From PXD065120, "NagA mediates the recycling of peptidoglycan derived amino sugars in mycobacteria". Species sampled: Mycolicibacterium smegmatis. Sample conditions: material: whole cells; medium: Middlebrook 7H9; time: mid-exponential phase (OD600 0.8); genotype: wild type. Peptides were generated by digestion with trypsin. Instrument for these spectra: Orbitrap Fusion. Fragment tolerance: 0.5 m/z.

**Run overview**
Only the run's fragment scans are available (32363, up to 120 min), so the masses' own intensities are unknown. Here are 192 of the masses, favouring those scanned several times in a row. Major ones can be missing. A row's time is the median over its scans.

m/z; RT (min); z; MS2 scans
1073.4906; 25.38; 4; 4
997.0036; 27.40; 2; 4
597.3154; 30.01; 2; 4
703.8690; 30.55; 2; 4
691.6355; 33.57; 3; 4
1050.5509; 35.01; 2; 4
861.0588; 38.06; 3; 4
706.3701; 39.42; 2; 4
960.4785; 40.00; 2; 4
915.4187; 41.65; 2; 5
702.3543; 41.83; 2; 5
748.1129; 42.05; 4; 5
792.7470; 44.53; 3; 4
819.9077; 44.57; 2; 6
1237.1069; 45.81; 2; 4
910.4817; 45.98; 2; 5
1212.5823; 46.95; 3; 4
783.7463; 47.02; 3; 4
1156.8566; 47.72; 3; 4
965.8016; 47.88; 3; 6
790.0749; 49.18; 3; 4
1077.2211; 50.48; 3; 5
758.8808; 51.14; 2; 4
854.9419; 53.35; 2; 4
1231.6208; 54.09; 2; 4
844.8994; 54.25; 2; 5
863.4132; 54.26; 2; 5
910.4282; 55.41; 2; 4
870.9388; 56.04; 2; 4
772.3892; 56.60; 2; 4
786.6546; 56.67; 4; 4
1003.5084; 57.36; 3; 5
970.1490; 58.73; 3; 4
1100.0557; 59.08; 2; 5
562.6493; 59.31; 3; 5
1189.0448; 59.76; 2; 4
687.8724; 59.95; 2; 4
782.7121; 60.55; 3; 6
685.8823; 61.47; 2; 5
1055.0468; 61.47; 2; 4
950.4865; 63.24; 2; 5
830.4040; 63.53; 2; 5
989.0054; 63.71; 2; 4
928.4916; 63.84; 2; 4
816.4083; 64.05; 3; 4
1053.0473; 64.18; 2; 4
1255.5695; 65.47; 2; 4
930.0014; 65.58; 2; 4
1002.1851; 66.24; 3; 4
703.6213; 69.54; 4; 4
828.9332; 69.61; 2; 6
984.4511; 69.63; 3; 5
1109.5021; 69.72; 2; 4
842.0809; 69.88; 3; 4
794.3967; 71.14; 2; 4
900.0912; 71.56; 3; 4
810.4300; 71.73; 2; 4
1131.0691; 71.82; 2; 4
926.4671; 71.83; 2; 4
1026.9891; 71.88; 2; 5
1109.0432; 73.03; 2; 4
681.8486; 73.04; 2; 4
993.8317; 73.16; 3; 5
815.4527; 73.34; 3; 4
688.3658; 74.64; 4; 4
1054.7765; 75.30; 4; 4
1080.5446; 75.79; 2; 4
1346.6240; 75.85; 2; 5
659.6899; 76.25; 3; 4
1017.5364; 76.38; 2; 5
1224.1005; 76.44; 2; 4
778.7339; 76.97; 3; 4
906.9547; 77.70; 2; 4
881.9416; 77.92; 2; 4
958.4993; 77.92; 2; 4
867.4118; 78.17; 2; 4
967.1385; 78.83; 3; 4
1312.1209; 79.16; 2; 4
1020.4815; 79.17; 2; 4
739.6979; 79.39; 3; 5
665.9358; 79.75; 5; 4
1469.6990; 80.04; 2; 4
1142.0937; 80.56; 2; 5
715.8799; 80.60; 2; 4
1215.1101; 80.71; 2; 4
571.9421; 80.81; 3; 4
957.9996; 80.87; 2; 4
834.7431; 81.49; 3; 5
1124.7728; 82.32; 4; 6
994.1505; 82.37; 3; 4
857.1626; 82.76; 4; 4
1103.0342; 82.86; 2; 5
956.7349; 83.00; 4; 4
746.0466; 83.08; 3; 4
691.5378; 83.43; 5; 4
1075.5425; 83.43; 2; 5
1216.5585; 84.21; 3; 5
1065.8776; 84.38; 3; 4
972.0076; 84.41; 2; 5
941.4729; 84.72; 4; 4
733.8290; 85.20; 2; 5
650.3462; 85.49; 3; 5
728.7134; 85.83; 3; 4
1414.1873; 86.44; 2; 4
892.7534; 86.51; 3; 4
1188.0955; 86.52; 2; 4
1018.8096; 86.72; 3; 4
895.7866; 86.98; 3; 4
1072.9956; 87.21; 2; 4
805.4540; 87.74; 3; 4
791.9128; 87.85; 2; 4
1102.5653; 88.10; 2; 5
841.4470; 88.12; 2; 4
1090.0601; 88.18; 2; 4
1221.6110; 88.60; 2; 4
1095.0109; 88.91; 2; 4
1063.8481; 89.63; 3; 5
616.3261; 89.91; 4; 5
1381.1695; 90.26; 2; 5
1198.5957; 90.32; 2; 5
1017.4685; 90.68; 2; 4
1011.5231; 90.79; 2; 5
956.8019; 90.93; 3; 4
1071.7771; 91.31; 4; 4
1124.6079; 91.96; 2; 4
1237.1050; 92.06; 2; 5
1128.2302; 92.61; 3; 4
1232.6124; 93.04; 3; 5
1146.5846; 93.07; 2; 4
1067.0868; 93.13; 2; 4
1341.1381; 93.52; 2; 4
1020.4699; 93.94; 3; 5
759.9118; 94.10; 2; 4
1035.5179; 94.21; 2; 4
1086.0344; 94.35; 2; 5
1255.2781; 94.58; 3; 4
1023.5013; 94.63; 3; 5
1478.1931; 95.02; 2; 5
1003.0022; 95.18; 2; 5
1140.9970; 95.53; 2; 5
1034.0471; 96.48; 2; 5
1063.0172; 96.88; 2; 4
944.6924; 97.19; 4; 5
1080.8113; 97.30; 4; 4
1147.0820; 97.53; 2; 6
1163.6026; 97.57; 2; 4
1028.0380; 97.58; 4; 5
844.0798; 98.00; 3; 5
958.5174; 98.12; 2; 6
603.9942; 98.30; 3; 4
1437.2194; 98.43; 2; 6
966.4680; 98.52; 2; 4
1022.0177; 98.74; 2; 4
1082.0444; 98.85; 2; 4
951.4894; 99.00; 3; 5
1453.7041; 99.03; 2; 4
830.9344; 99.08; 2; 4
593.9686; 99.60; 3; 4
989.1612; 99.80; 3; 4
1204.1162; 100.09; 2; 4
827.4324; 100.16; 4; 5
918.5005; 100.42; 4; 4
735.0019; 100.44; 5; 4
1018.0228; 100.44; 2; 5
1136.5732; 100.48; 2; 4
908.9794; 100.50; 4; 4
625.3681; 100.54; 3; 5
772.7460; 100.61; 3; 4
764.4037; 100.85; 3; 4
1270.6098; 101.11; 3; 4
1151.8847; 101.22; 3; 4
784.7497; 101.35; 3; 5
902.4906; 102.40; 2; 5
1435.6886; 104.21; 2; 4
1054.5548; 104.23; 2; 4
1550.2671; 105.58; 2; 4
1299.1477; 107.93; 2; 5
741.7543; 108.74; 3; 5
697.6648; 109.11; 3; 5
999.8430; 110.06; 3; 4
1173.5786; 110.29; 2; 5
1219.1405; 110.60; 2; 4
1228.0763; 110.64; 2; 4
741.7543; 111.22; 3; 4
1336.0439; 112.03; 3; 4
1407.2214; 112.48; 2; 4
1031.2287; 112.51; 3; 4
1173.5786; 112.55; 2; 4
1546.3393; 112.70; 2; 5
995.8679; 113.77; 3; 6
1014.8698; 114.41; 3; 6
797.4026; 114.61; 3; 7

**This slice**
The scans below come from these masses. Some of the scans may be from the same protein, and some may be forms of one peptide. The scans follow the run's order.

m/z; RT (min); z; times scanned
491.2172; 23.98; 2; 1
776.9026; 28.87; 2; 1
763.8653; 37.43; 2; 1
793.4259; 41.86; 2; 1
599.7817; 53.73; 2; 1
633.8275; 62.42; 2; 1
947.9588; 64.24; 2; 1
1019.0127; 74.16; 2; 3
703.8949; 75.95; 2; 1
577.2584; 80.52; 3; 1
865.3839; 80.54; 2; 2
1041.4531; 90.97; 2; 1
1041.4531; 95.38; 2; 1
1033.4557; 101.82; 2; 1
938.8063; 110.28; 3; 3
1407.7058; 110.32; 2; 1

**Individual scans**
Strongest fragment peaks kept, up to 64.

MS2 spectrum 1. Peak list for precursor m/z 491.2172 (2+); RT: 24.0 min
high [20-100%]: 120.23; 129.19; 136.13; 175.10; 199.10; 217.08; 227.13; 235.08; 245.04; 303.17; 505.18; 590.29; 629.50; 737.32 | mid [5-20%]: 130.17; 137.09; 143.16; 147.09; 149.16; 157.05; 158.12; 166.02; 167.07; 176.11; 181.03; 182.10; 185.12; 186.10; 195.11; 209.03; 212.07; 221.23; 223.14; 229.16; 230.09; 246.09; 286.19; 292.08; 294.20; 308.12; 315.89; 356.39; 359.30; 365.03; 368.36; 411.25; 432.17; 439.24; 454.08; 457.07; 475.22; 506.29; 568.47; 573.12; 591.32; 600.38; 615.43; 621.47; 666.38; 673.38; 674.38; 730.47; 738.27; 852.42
Peptide call: EDFTGEGAR
Match probability: 0.99
Source protein: Acyl-acyl-carrier protein desaturase DesA1 (des, I7FL78)
Peak assignments:
- imm F, 120.23
- y1-H2O, 157.05
- y1-NH3, 158.12
- y1, 175.10
- a2, 217.08
- b2-H2O, 227.13
- y2-NH3, 229.16
- b2, 245.04
- y3-NH3, 286.19
- y3, 303.17
- y4, 432.17
- b4-H2O, 475.22
- y6, 590.29
- y6 isotope, 591.32
- y7, 737.32
- y7 isotope, 738.27
- y8, 852.42

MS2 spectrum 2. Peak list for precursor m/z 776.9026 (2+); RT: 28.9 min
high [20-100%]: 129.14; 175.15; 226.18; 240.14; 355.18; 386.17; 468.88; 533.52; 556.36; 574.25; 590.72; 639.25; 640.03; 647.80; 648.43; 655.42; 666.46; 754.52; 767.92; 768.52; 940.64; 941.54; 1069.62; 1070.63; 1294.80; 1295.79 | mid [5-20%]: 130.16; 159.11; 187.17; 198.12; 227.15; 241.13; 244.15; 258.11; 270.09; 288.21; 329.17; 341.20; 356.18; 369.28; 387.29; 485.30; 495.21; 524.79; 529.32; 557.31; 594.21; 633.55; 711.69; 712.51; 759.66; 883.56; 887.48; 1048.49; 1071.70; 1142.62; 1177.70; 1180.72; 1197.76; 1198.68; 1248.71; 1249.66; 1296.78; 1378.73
Peptide call: WTAEENRHGIALR
Match probability: 0.99
Source protein: Acyl-acyl-carrier protein desaturase DesA1 (des, I7FL78)
Peak assignments:
- y1, 175.15
- b2-H2O, 270.09
- y2 or b2, 288.21
- b3-H2O or y3-H2O, 341.20
- y8^2+, 468.88
- y5, 529.32
- y9^2+, 533.52
- y11^2+ or b11^2+, 633.55
- y6, 666.46
- precursor-H2O^2+, 767.92
- b7, 887.48
- y9-NH3, 1048.49
- y10-NH3 or b10-NH3, 1177.70
- y11-NH3 or b11-NH3, 1248.71
- b12, 1378.73

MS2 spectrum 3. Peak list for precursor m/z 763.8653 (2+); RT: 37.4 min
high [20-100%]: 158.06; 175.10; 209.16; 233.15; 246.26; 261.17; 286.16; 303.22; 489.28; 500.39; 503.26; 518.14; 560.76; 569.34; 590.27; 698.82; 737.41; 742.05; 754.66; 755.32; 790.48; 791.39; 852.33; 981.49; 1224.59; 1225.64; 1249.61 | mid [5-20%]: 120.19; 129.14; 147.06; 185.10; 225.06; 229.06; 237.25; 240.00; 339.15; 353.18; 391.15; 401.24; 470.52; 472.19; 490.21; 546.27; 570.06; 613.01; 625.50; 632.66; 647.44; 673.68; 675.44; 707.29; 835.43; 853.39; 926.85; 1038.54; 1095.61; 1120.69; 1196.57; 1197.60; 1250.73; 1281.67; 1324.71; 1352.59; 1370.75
Against scan 1, the neutral mass is about 545.30 Da heavier. Recurring here: that scan's y1, y3, y6, y7 and y8. Moved by the same mass: that scan's b2 to 790.48 (b6 here).
Peptide call: IFEREDFTGEGAR
Match probability: 0.99
Source protein: Acyl-acyl-carrier protein desaturase DesA1 (des, I7FL78)
Peak assignments:
- imm F, 120.19
- y1-NH3, 158.06
- y1, 175.10
- a2, 233.15
- y2, 246.26
- b2, 261.17
- y3-NH3, 286.16
- y3, 303.22
- y5-NH3, 472.19
- y5, 489.28
- b4, 546.27
- y10^2+, 569.34
- y6, 590.27
- b10^2+, 613.01
- a5, 647.44
- b5, 675.44
- y12^2+, 707.29
- y7, 737.41
- precursor-H2O^2+, 755.32
- b6, 790.48
- b6 isotope, 791.39
- y8-NH3, 835.43
- y8, 852.33
- y8 isotope, 853.39
- y9, 981.49
- b8, 1038.54
- b9, 1095.61
- a10, 1196.57
- b10, 1224.59
- b10 isotope, 1225.64
- y11-NH3, 1249.61
- y11-NH3 isotope, 1250.73
- b11, 1281.67
- b12, 1352.59

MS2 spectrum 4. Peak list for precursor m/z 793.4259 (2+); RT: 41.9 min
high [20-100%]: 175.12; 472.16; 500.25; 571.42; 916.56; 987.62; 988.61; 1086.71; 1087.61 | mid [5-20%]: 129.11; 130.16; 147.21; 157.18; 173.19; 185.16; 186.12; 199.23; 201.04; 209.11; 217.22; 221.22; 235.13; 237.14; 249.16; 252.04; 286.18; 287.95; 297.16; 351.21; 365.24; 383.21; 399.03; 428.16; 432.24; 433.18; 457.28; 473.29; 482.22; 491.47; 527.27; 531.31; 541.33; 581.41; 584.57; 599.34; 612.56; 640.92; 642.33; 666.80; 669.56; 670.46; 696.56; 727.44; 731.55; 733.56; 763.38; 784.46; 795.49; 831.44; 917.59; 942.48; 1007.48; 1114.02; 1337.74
Peptide call: TFGGHVAGQSLVSAVR
Match probability: 0.99
Source protein: Acyl-CoA thioesterase 2 (tesB, A0QWG9)
Peak assignments:
- y1-H2O, 157.18
- y1, 175.12
- a2, 221.22
- b2, 249.16
- y4, 432.24
- b10^2+ or a5, 472.16
- b5-H2O, 482.22
- b5, 500.25
- y5, 531.31
- a6, 571.42
- b6-H2O, 581.41
- b6, 599.34
- y12^2+, 612.56
- y13^2+, 640.92
- a7, 642.33
- y14^2+, 669.56
- b8, 727.44
- y7, 731.55
- precursor-H2O^2+, 784.46
- y9, 916.56
- y9 isotope, 917.59
- b10, 942.48
- y10, 987.62
- y10 isotope, 988.61
- y11, 1086.71
- y11 isotope, 1087.61
- y14, 1337.74

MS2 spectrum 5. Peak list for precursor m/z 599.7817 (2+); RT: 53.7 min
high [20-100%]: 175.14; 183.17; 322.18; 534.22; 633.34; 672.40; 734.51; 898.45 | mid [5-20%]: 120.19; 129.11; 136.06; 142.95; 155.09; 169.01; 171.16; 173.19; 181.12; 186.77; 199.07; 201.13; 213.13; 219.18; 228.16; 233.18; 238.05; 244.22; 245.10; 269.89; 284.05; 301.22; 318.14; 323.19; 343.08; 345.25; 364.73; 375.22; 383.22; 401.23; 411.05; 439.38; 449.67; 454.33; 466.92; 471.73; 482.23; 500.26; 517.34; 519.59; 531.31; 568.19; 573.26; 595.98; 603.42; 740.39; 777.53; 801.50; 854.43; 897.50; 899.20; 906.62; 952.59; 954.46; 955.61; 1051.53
Peptide call: M[+15.9949]PGYTVPDFR
Match probability: 0.99
Source protein: Acyl-acyl-carrier protein desaturase DesA1 (des, I7FL78)
Peak assignments:
- imm Y, 136.06
- y1, 175.14
- b2-NH3, 228.16
- b2, 245.10
- b3-H2O, 284.05
- y2, 322.18
- y4-NH3 or y9-H2O^2+, 517.34
- y4, 534.22
- y5, 633.34
- y6, 734.51
- y7, 897.50
- y8, 954.46
- y8 isotope, 955.61
- y9, 1051.53

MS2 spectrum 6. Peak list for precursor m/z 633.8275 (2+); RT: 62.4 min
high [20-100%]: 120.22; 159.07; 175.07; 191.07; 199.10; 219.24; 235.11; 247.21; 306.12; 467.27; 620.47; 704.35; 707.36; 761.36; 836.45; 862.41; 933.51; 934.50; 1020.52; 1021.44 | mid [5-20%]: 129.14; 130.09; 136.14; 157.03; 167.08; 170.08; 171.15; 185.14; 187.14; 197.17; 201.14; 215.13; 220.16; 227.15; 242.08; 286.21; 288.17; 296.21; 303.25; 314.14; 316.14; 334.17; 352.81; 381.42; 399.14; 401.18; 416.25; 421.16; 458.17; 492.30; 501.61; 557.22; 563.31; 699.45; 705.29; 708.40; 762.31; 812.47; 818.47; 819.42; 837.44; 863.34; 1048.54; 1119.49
Peptide call: VFSPESGFLQR
Match probability: 0.99
Source protein: Acyl-CoA thioesterase 2 (tesB, A0QWG9)
Peak assignments:
- imm F, 120.22
- y1-H2O, 157.03
- y1, 175.07
- a2, 219.24
- b2, 247.21
- y2-NH3, 286.21
- y2, 303.25
- a3, 306.12
- b3-H2O, 316.14
- b3, 334.17
- y3, 416.25
- y8^2+, 467.27
- y4, 563.31
- y5, 620.47
- b7, 704.35
- b7 isotope, 705.29
- y6, 707.36
- y6 isotope, 708.40
- y7-H2O, 818.47
- y7, 836.45
- y7 isotope, 837.44
- y8, 933.51
- y8 isotope, 934.50
- y9, 1020.52
- y9 isotope, 1021.44

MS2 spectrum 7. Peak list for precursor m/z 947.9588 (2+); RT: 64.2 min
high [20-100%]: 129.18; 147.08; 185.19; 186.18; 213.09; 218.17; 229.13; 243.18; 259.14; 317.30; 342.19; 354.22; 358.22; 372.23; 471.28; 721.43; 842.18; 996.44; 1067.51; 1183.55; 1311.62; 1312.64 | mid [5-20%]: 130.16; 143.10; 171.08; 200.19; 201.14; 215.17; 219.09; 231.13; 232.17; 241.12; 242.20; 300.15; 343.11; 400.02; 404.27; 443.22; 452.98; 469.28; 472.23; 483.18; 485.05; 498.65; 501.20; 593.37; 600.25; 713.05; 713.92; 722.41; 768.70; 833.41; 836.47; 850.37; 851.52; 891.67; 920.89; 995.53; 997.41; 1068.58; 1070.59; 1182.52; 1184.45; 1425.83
Peptide call: LVEELEDAC[+57.0215]DKFEVAK
Match probability: 0.99
Source protein: Acyl-acyl-carrier protein desaturase DesA1 (des, I7FL78)
Peak assignments:
- y1-H2O, 129.18
- y1, 147.08
- a2, 185.19
- y2-H2O, 200.19
- y2-NH3, 201.14
- b2, 213.09
- y2, 218.17
- y3-NH3, 300.15
- y3, 317.30
- b3, 342.19
- a4, 443.22
- b4, 471.28
- b4 isotope, 472.23
- y8^2+, 498.65
- y5, 593.37
- y12^2+, 713.05
- y6, 721.43
- y6 isotope, 722.41
- y7, 836.47
- y14^2+, 842.18
- y15^2+, 891.67
- y8, 996.44
- y8 isotope, 997.41
- y9, 1067.51
- y9 isotope, 1068.58
- y10, 1182.52
- y11, 1311.62
- y11 isotope, 1312.64

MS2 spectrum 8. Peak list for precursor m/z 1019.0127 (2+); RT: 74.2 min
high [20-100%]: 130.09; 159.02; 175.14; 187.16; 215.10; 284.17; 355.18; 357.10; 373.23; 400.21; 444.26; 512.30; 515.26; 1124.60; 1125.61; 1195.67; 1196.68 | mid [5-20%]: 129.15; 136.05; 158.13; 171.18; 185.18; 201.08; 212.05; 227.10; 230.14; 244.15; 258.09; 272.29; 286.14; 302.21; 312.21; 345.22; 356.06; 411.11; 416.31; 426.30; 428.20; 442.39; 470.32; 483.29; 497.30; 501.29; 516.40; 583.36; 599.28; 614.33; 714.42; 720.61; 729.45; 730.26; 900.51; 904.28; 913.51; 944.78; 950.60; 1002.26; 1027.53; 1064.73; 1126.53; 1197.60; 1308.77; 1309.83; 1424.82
Peptide call: DVSAAGLDIAPNQAMASLHR
Match probability: 0.99
Source protein: Acyl-acyl-carrier protein desaturase DesA1 (des, I7FL78)
Peak assignments:
- y1-NH3, 158.13
- y1, 175.14
- a2, 187.16
- b2, 215.10
- b3-H2O, 284.17
- b3, 302.21
- y2, 312.21
- a4, 345.22
- b4-H2O, 355.18
- b4-H2O isotope, 356.06
- b4, 373.23
- a5, 416.31
- b5-H2O, 426.30
- b5, 444.26
- b6-H2O, 483.29
- b6, 501.29
- y4, 512.30
- y5, 583.36
- b7, 614.33
- y6, 714.42
- b8, 729.45
- y8 or b10, 913.51
- y9, 1027.53
- y10, 1124.60
- y10 isotope, 1125.61
- y11, 1195.67
- y11 isotope, 1196.68
- y12, 1308.77
- y12 isotope, 1309.83

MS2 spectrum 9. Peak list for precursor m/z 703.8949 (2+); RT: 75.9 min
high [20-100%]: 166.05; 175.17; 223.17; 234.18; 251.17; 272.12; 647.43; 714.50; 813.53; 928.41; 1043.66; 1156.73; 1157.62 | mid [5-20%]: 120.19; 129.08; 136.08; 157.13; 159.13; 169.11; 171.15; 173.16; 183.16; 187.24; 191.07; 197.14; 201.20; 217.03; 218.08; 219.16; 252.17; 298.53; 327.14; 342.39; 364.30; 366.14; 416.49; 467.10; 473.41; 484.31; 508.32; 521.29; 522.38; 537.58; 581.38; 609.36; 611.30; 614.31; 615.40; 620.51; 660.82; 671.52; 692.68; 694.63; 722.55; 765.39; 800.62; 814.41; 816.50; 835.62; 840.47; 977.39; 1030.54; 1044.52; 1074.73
Peptide call: IHLDDVVMPVLR
Match probability: 0.99
Source protein: Acyl-acyl-carrier protein desaturase DesA1 (des, I7FL78)
Peak assignments:
- y1-H2O, 157.13
- y1, 175.17
- a2, 223.17
- b2, 251.17
- b3, 364.30
- y4, 484.31
- y5, 615.40
- y11^2+, 647.43
- y6, 714.50
- y7, 813.53
- y7 isotope, 814.41
- y9, 1043.66
- y9 isotope, 1044.52
- y10, 1156.73
- y10 isotope, 1157.62

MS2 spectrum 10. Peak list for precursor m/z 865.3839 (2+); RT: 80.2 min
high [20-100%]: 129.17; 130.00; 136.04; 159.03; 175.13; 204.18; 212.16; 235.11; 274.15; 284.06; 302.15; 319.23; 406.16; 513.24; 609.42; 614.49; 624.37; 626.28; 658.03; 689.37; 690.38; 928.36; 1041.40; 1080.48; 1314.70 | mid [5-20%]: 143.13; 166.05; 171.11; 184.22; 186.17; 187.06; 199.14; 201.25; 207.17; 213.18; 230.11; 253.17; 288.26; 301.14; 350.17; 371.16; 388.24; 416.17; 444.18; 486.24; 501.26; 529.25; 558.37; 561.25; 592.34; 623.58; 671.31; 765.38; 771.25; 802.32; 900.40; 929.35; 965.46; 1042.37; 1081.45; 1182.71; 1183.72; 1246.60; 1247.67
Peptide call: DWNPHDYIPWSDGK
Match probability: 0.99
Source protein: Acyl-acyl-carrier protein desaturase DesA1 (des, I7FL78)
Peak assignments:
- y1-H2O, 129.17
- imm Y, 136.04
- imm W, 159.03
- y2-H2O, 186.17
- y2, 204.18
- a2, 274.15
- b2-H2O, 284.06
- y3-H2O, 301.14
- b2, 302.15
- y3, 319.23
- a3 or y4-H2O, 388.24
- y4, 406.16
- b3, 416.17
- b4, 513.24
- y5, 592.34
- y10^2+, 609.42
- y11^2+, 658.03
- y6-H2O, 671.31
- y6, 689.37
- y6 isotope, 690.38
- b6, 765.38
- y7, 802.32
- a7, 900.40
- b7, 928.36
- b7 isotope, 929.35
- y8, 965.46
- b8, 1041.40
- b8 isotope, 1042.37
- y9, 1080.48
- y9 isotope, 1081.45
- y11, 1314.70

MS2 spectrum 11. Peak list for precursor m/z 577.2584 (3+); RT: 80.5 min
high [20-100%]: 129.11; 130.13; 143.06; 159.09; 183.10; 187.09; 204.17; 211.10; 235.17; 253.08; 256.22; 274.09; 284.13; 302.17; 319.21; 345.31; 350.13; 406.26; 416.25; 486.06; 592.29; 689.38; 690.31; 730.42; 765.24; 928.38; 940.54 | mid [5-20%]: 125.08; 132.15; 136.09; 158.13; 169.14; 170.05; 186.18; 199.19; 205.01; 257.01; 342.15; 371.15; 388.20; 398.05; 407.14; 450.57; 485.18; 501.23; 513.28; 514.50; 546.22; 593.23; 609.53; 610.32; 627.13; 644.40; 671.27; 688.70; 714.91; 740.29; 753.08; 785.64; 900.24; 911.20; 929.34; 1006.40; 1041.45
The same neutral mass as scan 10, in a different charge state and at about the same time. Recurring here: that scan's b7, b8, y2, y3, y4, y5, y6 and y10^2+.
Peptide call: DWNPHDYIPWSDGK
Match probability: 0.99
Source protein: Acyl-acyl-carrier protein desaturase DesA1 (des, I7FL78)
Peak assignments:
- y1-H2O, 129.11
- y1-NH3, 130.13
- imm Y, 136.09
- imm W, 159.09
- y2-H2O, 186.18
- y2, 204.17
- a2, 274.09
- b2-H2O, 284.13
- b2, 302.17
- y3, 319.21
- y6^2+, 345.31
- a3 or y4-H2O, 388.20
- y4, 406.26
- y4 isotope, 407.14
- b3, 416.25
- b4, 513.28
- y5, 592.29
- y5 isotope, 593.23
- y10^2+, 609.53
- y6, 689.38
- y12^2+, 714.91
- b7, 928.38
- b7 isotope, 929.34
- b8, 1041.45

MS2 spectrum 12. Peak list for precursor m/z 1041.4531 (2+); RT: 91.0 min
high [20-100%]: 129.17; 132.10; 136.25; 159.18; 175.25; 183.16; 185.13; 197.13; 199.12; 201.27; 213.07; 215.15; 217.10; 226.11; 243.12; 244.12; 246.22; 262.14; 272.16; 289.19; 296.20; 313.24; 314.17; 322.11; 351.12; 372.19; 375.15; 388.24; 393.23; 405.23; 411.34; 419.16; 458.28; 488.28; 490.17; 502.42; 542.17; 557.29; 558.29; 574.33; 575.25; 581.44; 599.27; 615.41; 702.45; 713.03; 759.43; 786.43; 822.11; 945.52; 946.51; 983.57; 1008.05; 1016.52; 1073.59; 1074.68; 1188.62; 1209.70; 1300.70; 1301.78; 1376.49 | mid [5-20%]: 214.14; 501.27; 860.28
Peptide call: EIAM[+15.9949]NMGMDGAWGQWVNR
Match probability: 0.70
Next best: EIAMNM[+15.9949]GMDGAWGQWVNR, 0.25
The fragments leave the site open.
Source protein: Acyl-acyl-carrier protein desaturase DesA1 (des, I7FL78)
Peak assignments (top candidate):
- imm W, 159.18
- y1, 175.25
- a2, 215.15
- b2-NH3, 226.11
- b2, 243.12
- y2-NH3, 272.16
- y2, 289.19
- b3-H2O, 296.20
- b3, 314.17
- y3, 388.24
- b5-H2O or y4-NH3, 557.29
- b5-NH3, 558.29
- y4, 574.33
- b5, 575.25
- y5, 702.45
- y6, 759.43
- y7, 945.52
- y7 isotope, 946.51
- y8, 1016.52
- y9, 1073.59
- y9 isotope, 1074.68
- y10, 1188.62

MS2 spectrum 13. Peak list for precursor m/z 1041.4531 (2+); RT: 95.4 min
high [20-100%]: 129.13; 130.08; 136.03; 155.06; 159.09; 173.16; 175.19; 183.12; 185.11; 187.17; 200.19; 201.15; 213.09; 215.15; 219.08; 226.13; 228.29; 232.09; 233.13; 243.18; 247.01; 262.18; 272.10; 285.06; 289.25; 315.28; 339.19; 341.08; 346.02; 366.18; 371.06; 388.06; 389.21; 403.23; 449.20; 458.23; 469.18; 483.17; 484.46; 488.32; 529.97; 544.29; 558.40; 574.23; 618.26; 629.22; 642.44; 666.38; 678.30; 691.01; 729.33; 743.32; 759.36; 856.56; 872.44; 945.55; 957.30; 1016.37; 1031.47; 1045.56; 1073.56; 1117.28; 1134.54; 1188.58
Peptide call: EIAM[+15.9949]NMGMDGAWGQWVNR
Match probability: 0.55
Next best: EIAMNM[+15.9949]GMDGAWGQWVNR, 0.25; EIAMNMGM[+15.9949]DGAWGQWVNR, 0.20
The fragments leave the site open.
Source protein: Acyl-acyl-carrier protein desaturase DesA1 (des, I7FL78)
Peak assignments (top candidate):
- imm W, 159.09
- y1, 175.19
- a2, 215.15
- b2, 243.18
- y2, 289.25
- y3, 388.06
- b5-NH3, 558.40
- y4, 574.23
- y6, 759.36
- y7, 945.55
- y8, 1016.37
- y9, 1073.56
- y10, 1188.58

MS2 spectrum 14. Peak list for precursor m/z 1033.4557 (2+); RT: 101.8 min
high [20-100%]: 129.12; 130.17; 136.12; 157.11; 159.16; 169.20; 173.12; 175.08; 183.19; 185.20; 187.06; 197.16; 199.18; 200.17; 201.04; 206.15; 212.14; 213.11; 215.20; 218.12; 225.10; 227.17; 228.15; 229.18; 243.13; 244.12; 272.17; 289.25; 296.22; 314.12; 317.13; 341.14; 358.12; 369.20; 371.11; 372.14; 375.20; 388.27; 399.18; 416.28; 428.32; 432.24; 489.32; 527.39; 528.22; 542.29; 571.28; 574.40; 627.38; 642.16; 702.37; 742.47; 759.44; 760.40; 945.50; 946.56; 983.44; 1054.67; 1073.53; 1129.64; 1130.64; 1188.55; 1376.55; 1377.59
Peptide call: EIAMNMGMDGAWGQWVNR
Match probability: 0.99
Source protein: Acyl-acyl-carrier protein desaturase DesA1 (des, I7FL78)
Peak assignments:
- y1-H2O, 157.11
- imm W, 159.16
- y1, 175.08
- a2, 215.20
- b2-H2O, 225.10
- b2, 243.13
- y2, 289.25
- b3-H2O, 296.22
- b3, 314.12
- y3, 388.27
- b5-NH3, 542.29
- y4, 574.40
- y5, 702.37
- y6, 759.44
- y6 isotope, 760.40
- y7, 945.50
- y7 isotope, 946.56
- y9, 1073.53
- y10, 1188.55
- y12, 1376.55
- y12 isotope, 1377.59

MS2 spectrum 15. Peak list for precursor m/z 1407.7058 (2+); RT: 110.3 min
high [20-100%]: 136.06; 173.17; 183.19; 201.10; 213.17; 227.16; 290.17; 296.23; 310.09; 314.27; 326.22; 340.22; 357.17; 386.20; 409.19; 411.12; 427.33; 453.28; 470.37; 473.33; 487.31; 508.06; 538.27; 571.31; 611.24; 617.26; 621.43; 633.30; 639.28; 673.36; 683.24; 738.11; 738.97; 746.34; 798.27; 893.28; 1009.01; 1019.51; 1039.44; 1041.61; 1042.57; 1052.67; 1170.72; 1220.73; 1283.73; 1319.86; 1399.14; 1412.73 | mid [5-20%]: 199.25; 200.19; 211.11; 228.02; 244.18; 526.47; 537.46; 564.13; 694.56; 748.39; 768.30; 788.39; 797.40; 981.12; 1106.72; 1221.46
Peptide call: STDDYTDLQLLHELEPVVETLIDR
Match probability: 0.90
Source protein: Acyl-acyl-carrier protein desaturase DesA1 (des, I7FL78)
Peak assignments:
- imm Y, 136.06
- y2, 290.17
- y3-NH3, 386.20
- b5-H2O, 564.13
- y5, 617.26
- b6, 683.24
- y6, 746.34
- b7, 798.27
- b8-H2O, 893.28
- y17^2+, 1009.01
- b9, 1039.44
- y9, 1041.61
- y9 isotope, 1042.57
- y10, 1170.72
- y11, 1283.73
- y12, 1412.73

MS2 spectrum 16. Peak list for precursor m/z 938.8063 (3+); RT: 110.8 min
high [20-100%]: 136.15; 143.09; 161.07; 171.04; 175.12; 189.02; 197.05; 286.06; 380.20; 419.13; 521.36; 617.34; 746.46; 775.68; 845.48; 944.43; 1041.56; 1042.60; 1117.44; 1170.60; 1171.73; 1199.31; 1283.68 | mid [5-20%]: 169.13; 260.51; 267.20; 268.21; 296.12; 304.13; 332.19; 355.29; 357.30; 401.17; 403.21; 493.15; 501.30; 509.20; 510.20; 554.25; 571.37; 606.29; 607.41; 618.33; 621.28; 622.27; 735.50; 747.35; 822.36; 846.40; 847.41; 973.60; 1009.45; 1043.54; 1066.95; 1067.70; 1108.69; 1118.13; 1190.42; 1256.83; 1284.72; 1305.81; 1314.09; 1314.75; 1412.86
Same neutral mass as scan 15, in a different charge state and at about the same time. Recurring here: that scan's y5, y6, y9, y10, y11, y12 and y17^2+.
Peptide call: STDDYTDLQLLHELEPVVETLIDR
Match probability: 0.99
Source protein: Acyl-acyl-carrier protein desaturase DesA1 (des, I7FL78)
Peak assignments:
- imm Y, 136.15
- a2, 161.07
- b2-H2O, 171.04
- y1, 175.12
- b2, 189.02
- b3-H2O, 286.06
- b3, 304.13
- b4-H2O, 401.17
- y3, 403.21
- b4, 419.13
- y9^2+, 521.36
- y5, 617.34
- y5 isotope, 618.33
- y6, 746.46
- y6 isotope, 747.35
- y13^2+, 775.68
- y7, 845.48
- y7 isotope, 846.40
- y8, 944.43
- y17^2+, 1009.45
- y9, 1041.56
- y9 isotope, 1042.60
- y18^2+, 1066.95
- y19^2+, 1117.44
- y10, 1170.60
- y10 isotope, 1171.73
- y11, 1283.68
- y11 isotope, 1284.72
- y22^2+, 1314.09
- y12, 1412.86

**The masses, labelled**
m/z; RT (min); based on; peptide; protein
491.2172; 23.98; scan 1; EDFTGEGAR; des
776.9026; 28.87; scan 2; WTAEENRHGIALR; des
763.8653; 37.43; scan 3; IFEREDFTGEGAR; des
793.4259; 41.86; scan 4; TFGGHVAGQSLVSAVR; tesB
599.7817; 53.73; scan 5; M[+15.9949]PGYTVPDFR; des
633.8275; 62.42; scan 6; VFSPESGFLQR; tesB
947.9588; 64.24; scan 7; LVEELEDAC[+57.0215]DKFEVAK; des
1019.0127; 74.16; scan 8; DVSAAGLDIAPNQAMASLHR; des
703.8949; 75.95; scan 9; IHLDDVVMPVLR; des
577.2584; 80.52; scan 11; DWNPHDYIPWSDGK; des
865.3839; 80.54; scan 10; DWNPHDYIPWSDGK; des
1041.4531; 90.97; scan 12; EIAM[+15.9949]NMGMDGAWGQWVNR (site uncertain); des
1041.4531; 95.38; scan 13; EIAM[+15.9949]NMGMDGAWGQWVNR (site uncertain); des
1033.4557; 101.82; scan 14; EIAMNMGMDGAWGQWVNR; des
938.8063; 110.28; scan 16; STDDYTDLQLLHELEPVVETLIDR; des
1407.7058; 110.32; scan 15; STDDYTDLQLLHELEPVVETLIDR; des

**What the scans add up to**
- Scans 1, 2, 3, 5, 7, 8, 9, 10, 11, 12, 13, 14, 15 and 16: 10 peptides of Acyl-acyl-carrier protein desaturase DesA1 (des, I7FL78). These scans cover residues 2-25, 32-45, 86-116, 207-226, 233-242, 258-269, 273-285 and 293-308 of its 334 residues.
- Scans 4 and 6: 2 peptides of Acyl-CoA thioesterase 2 (tesB, A0QWG9). These scans cover residues 21-47 of its 283 residues.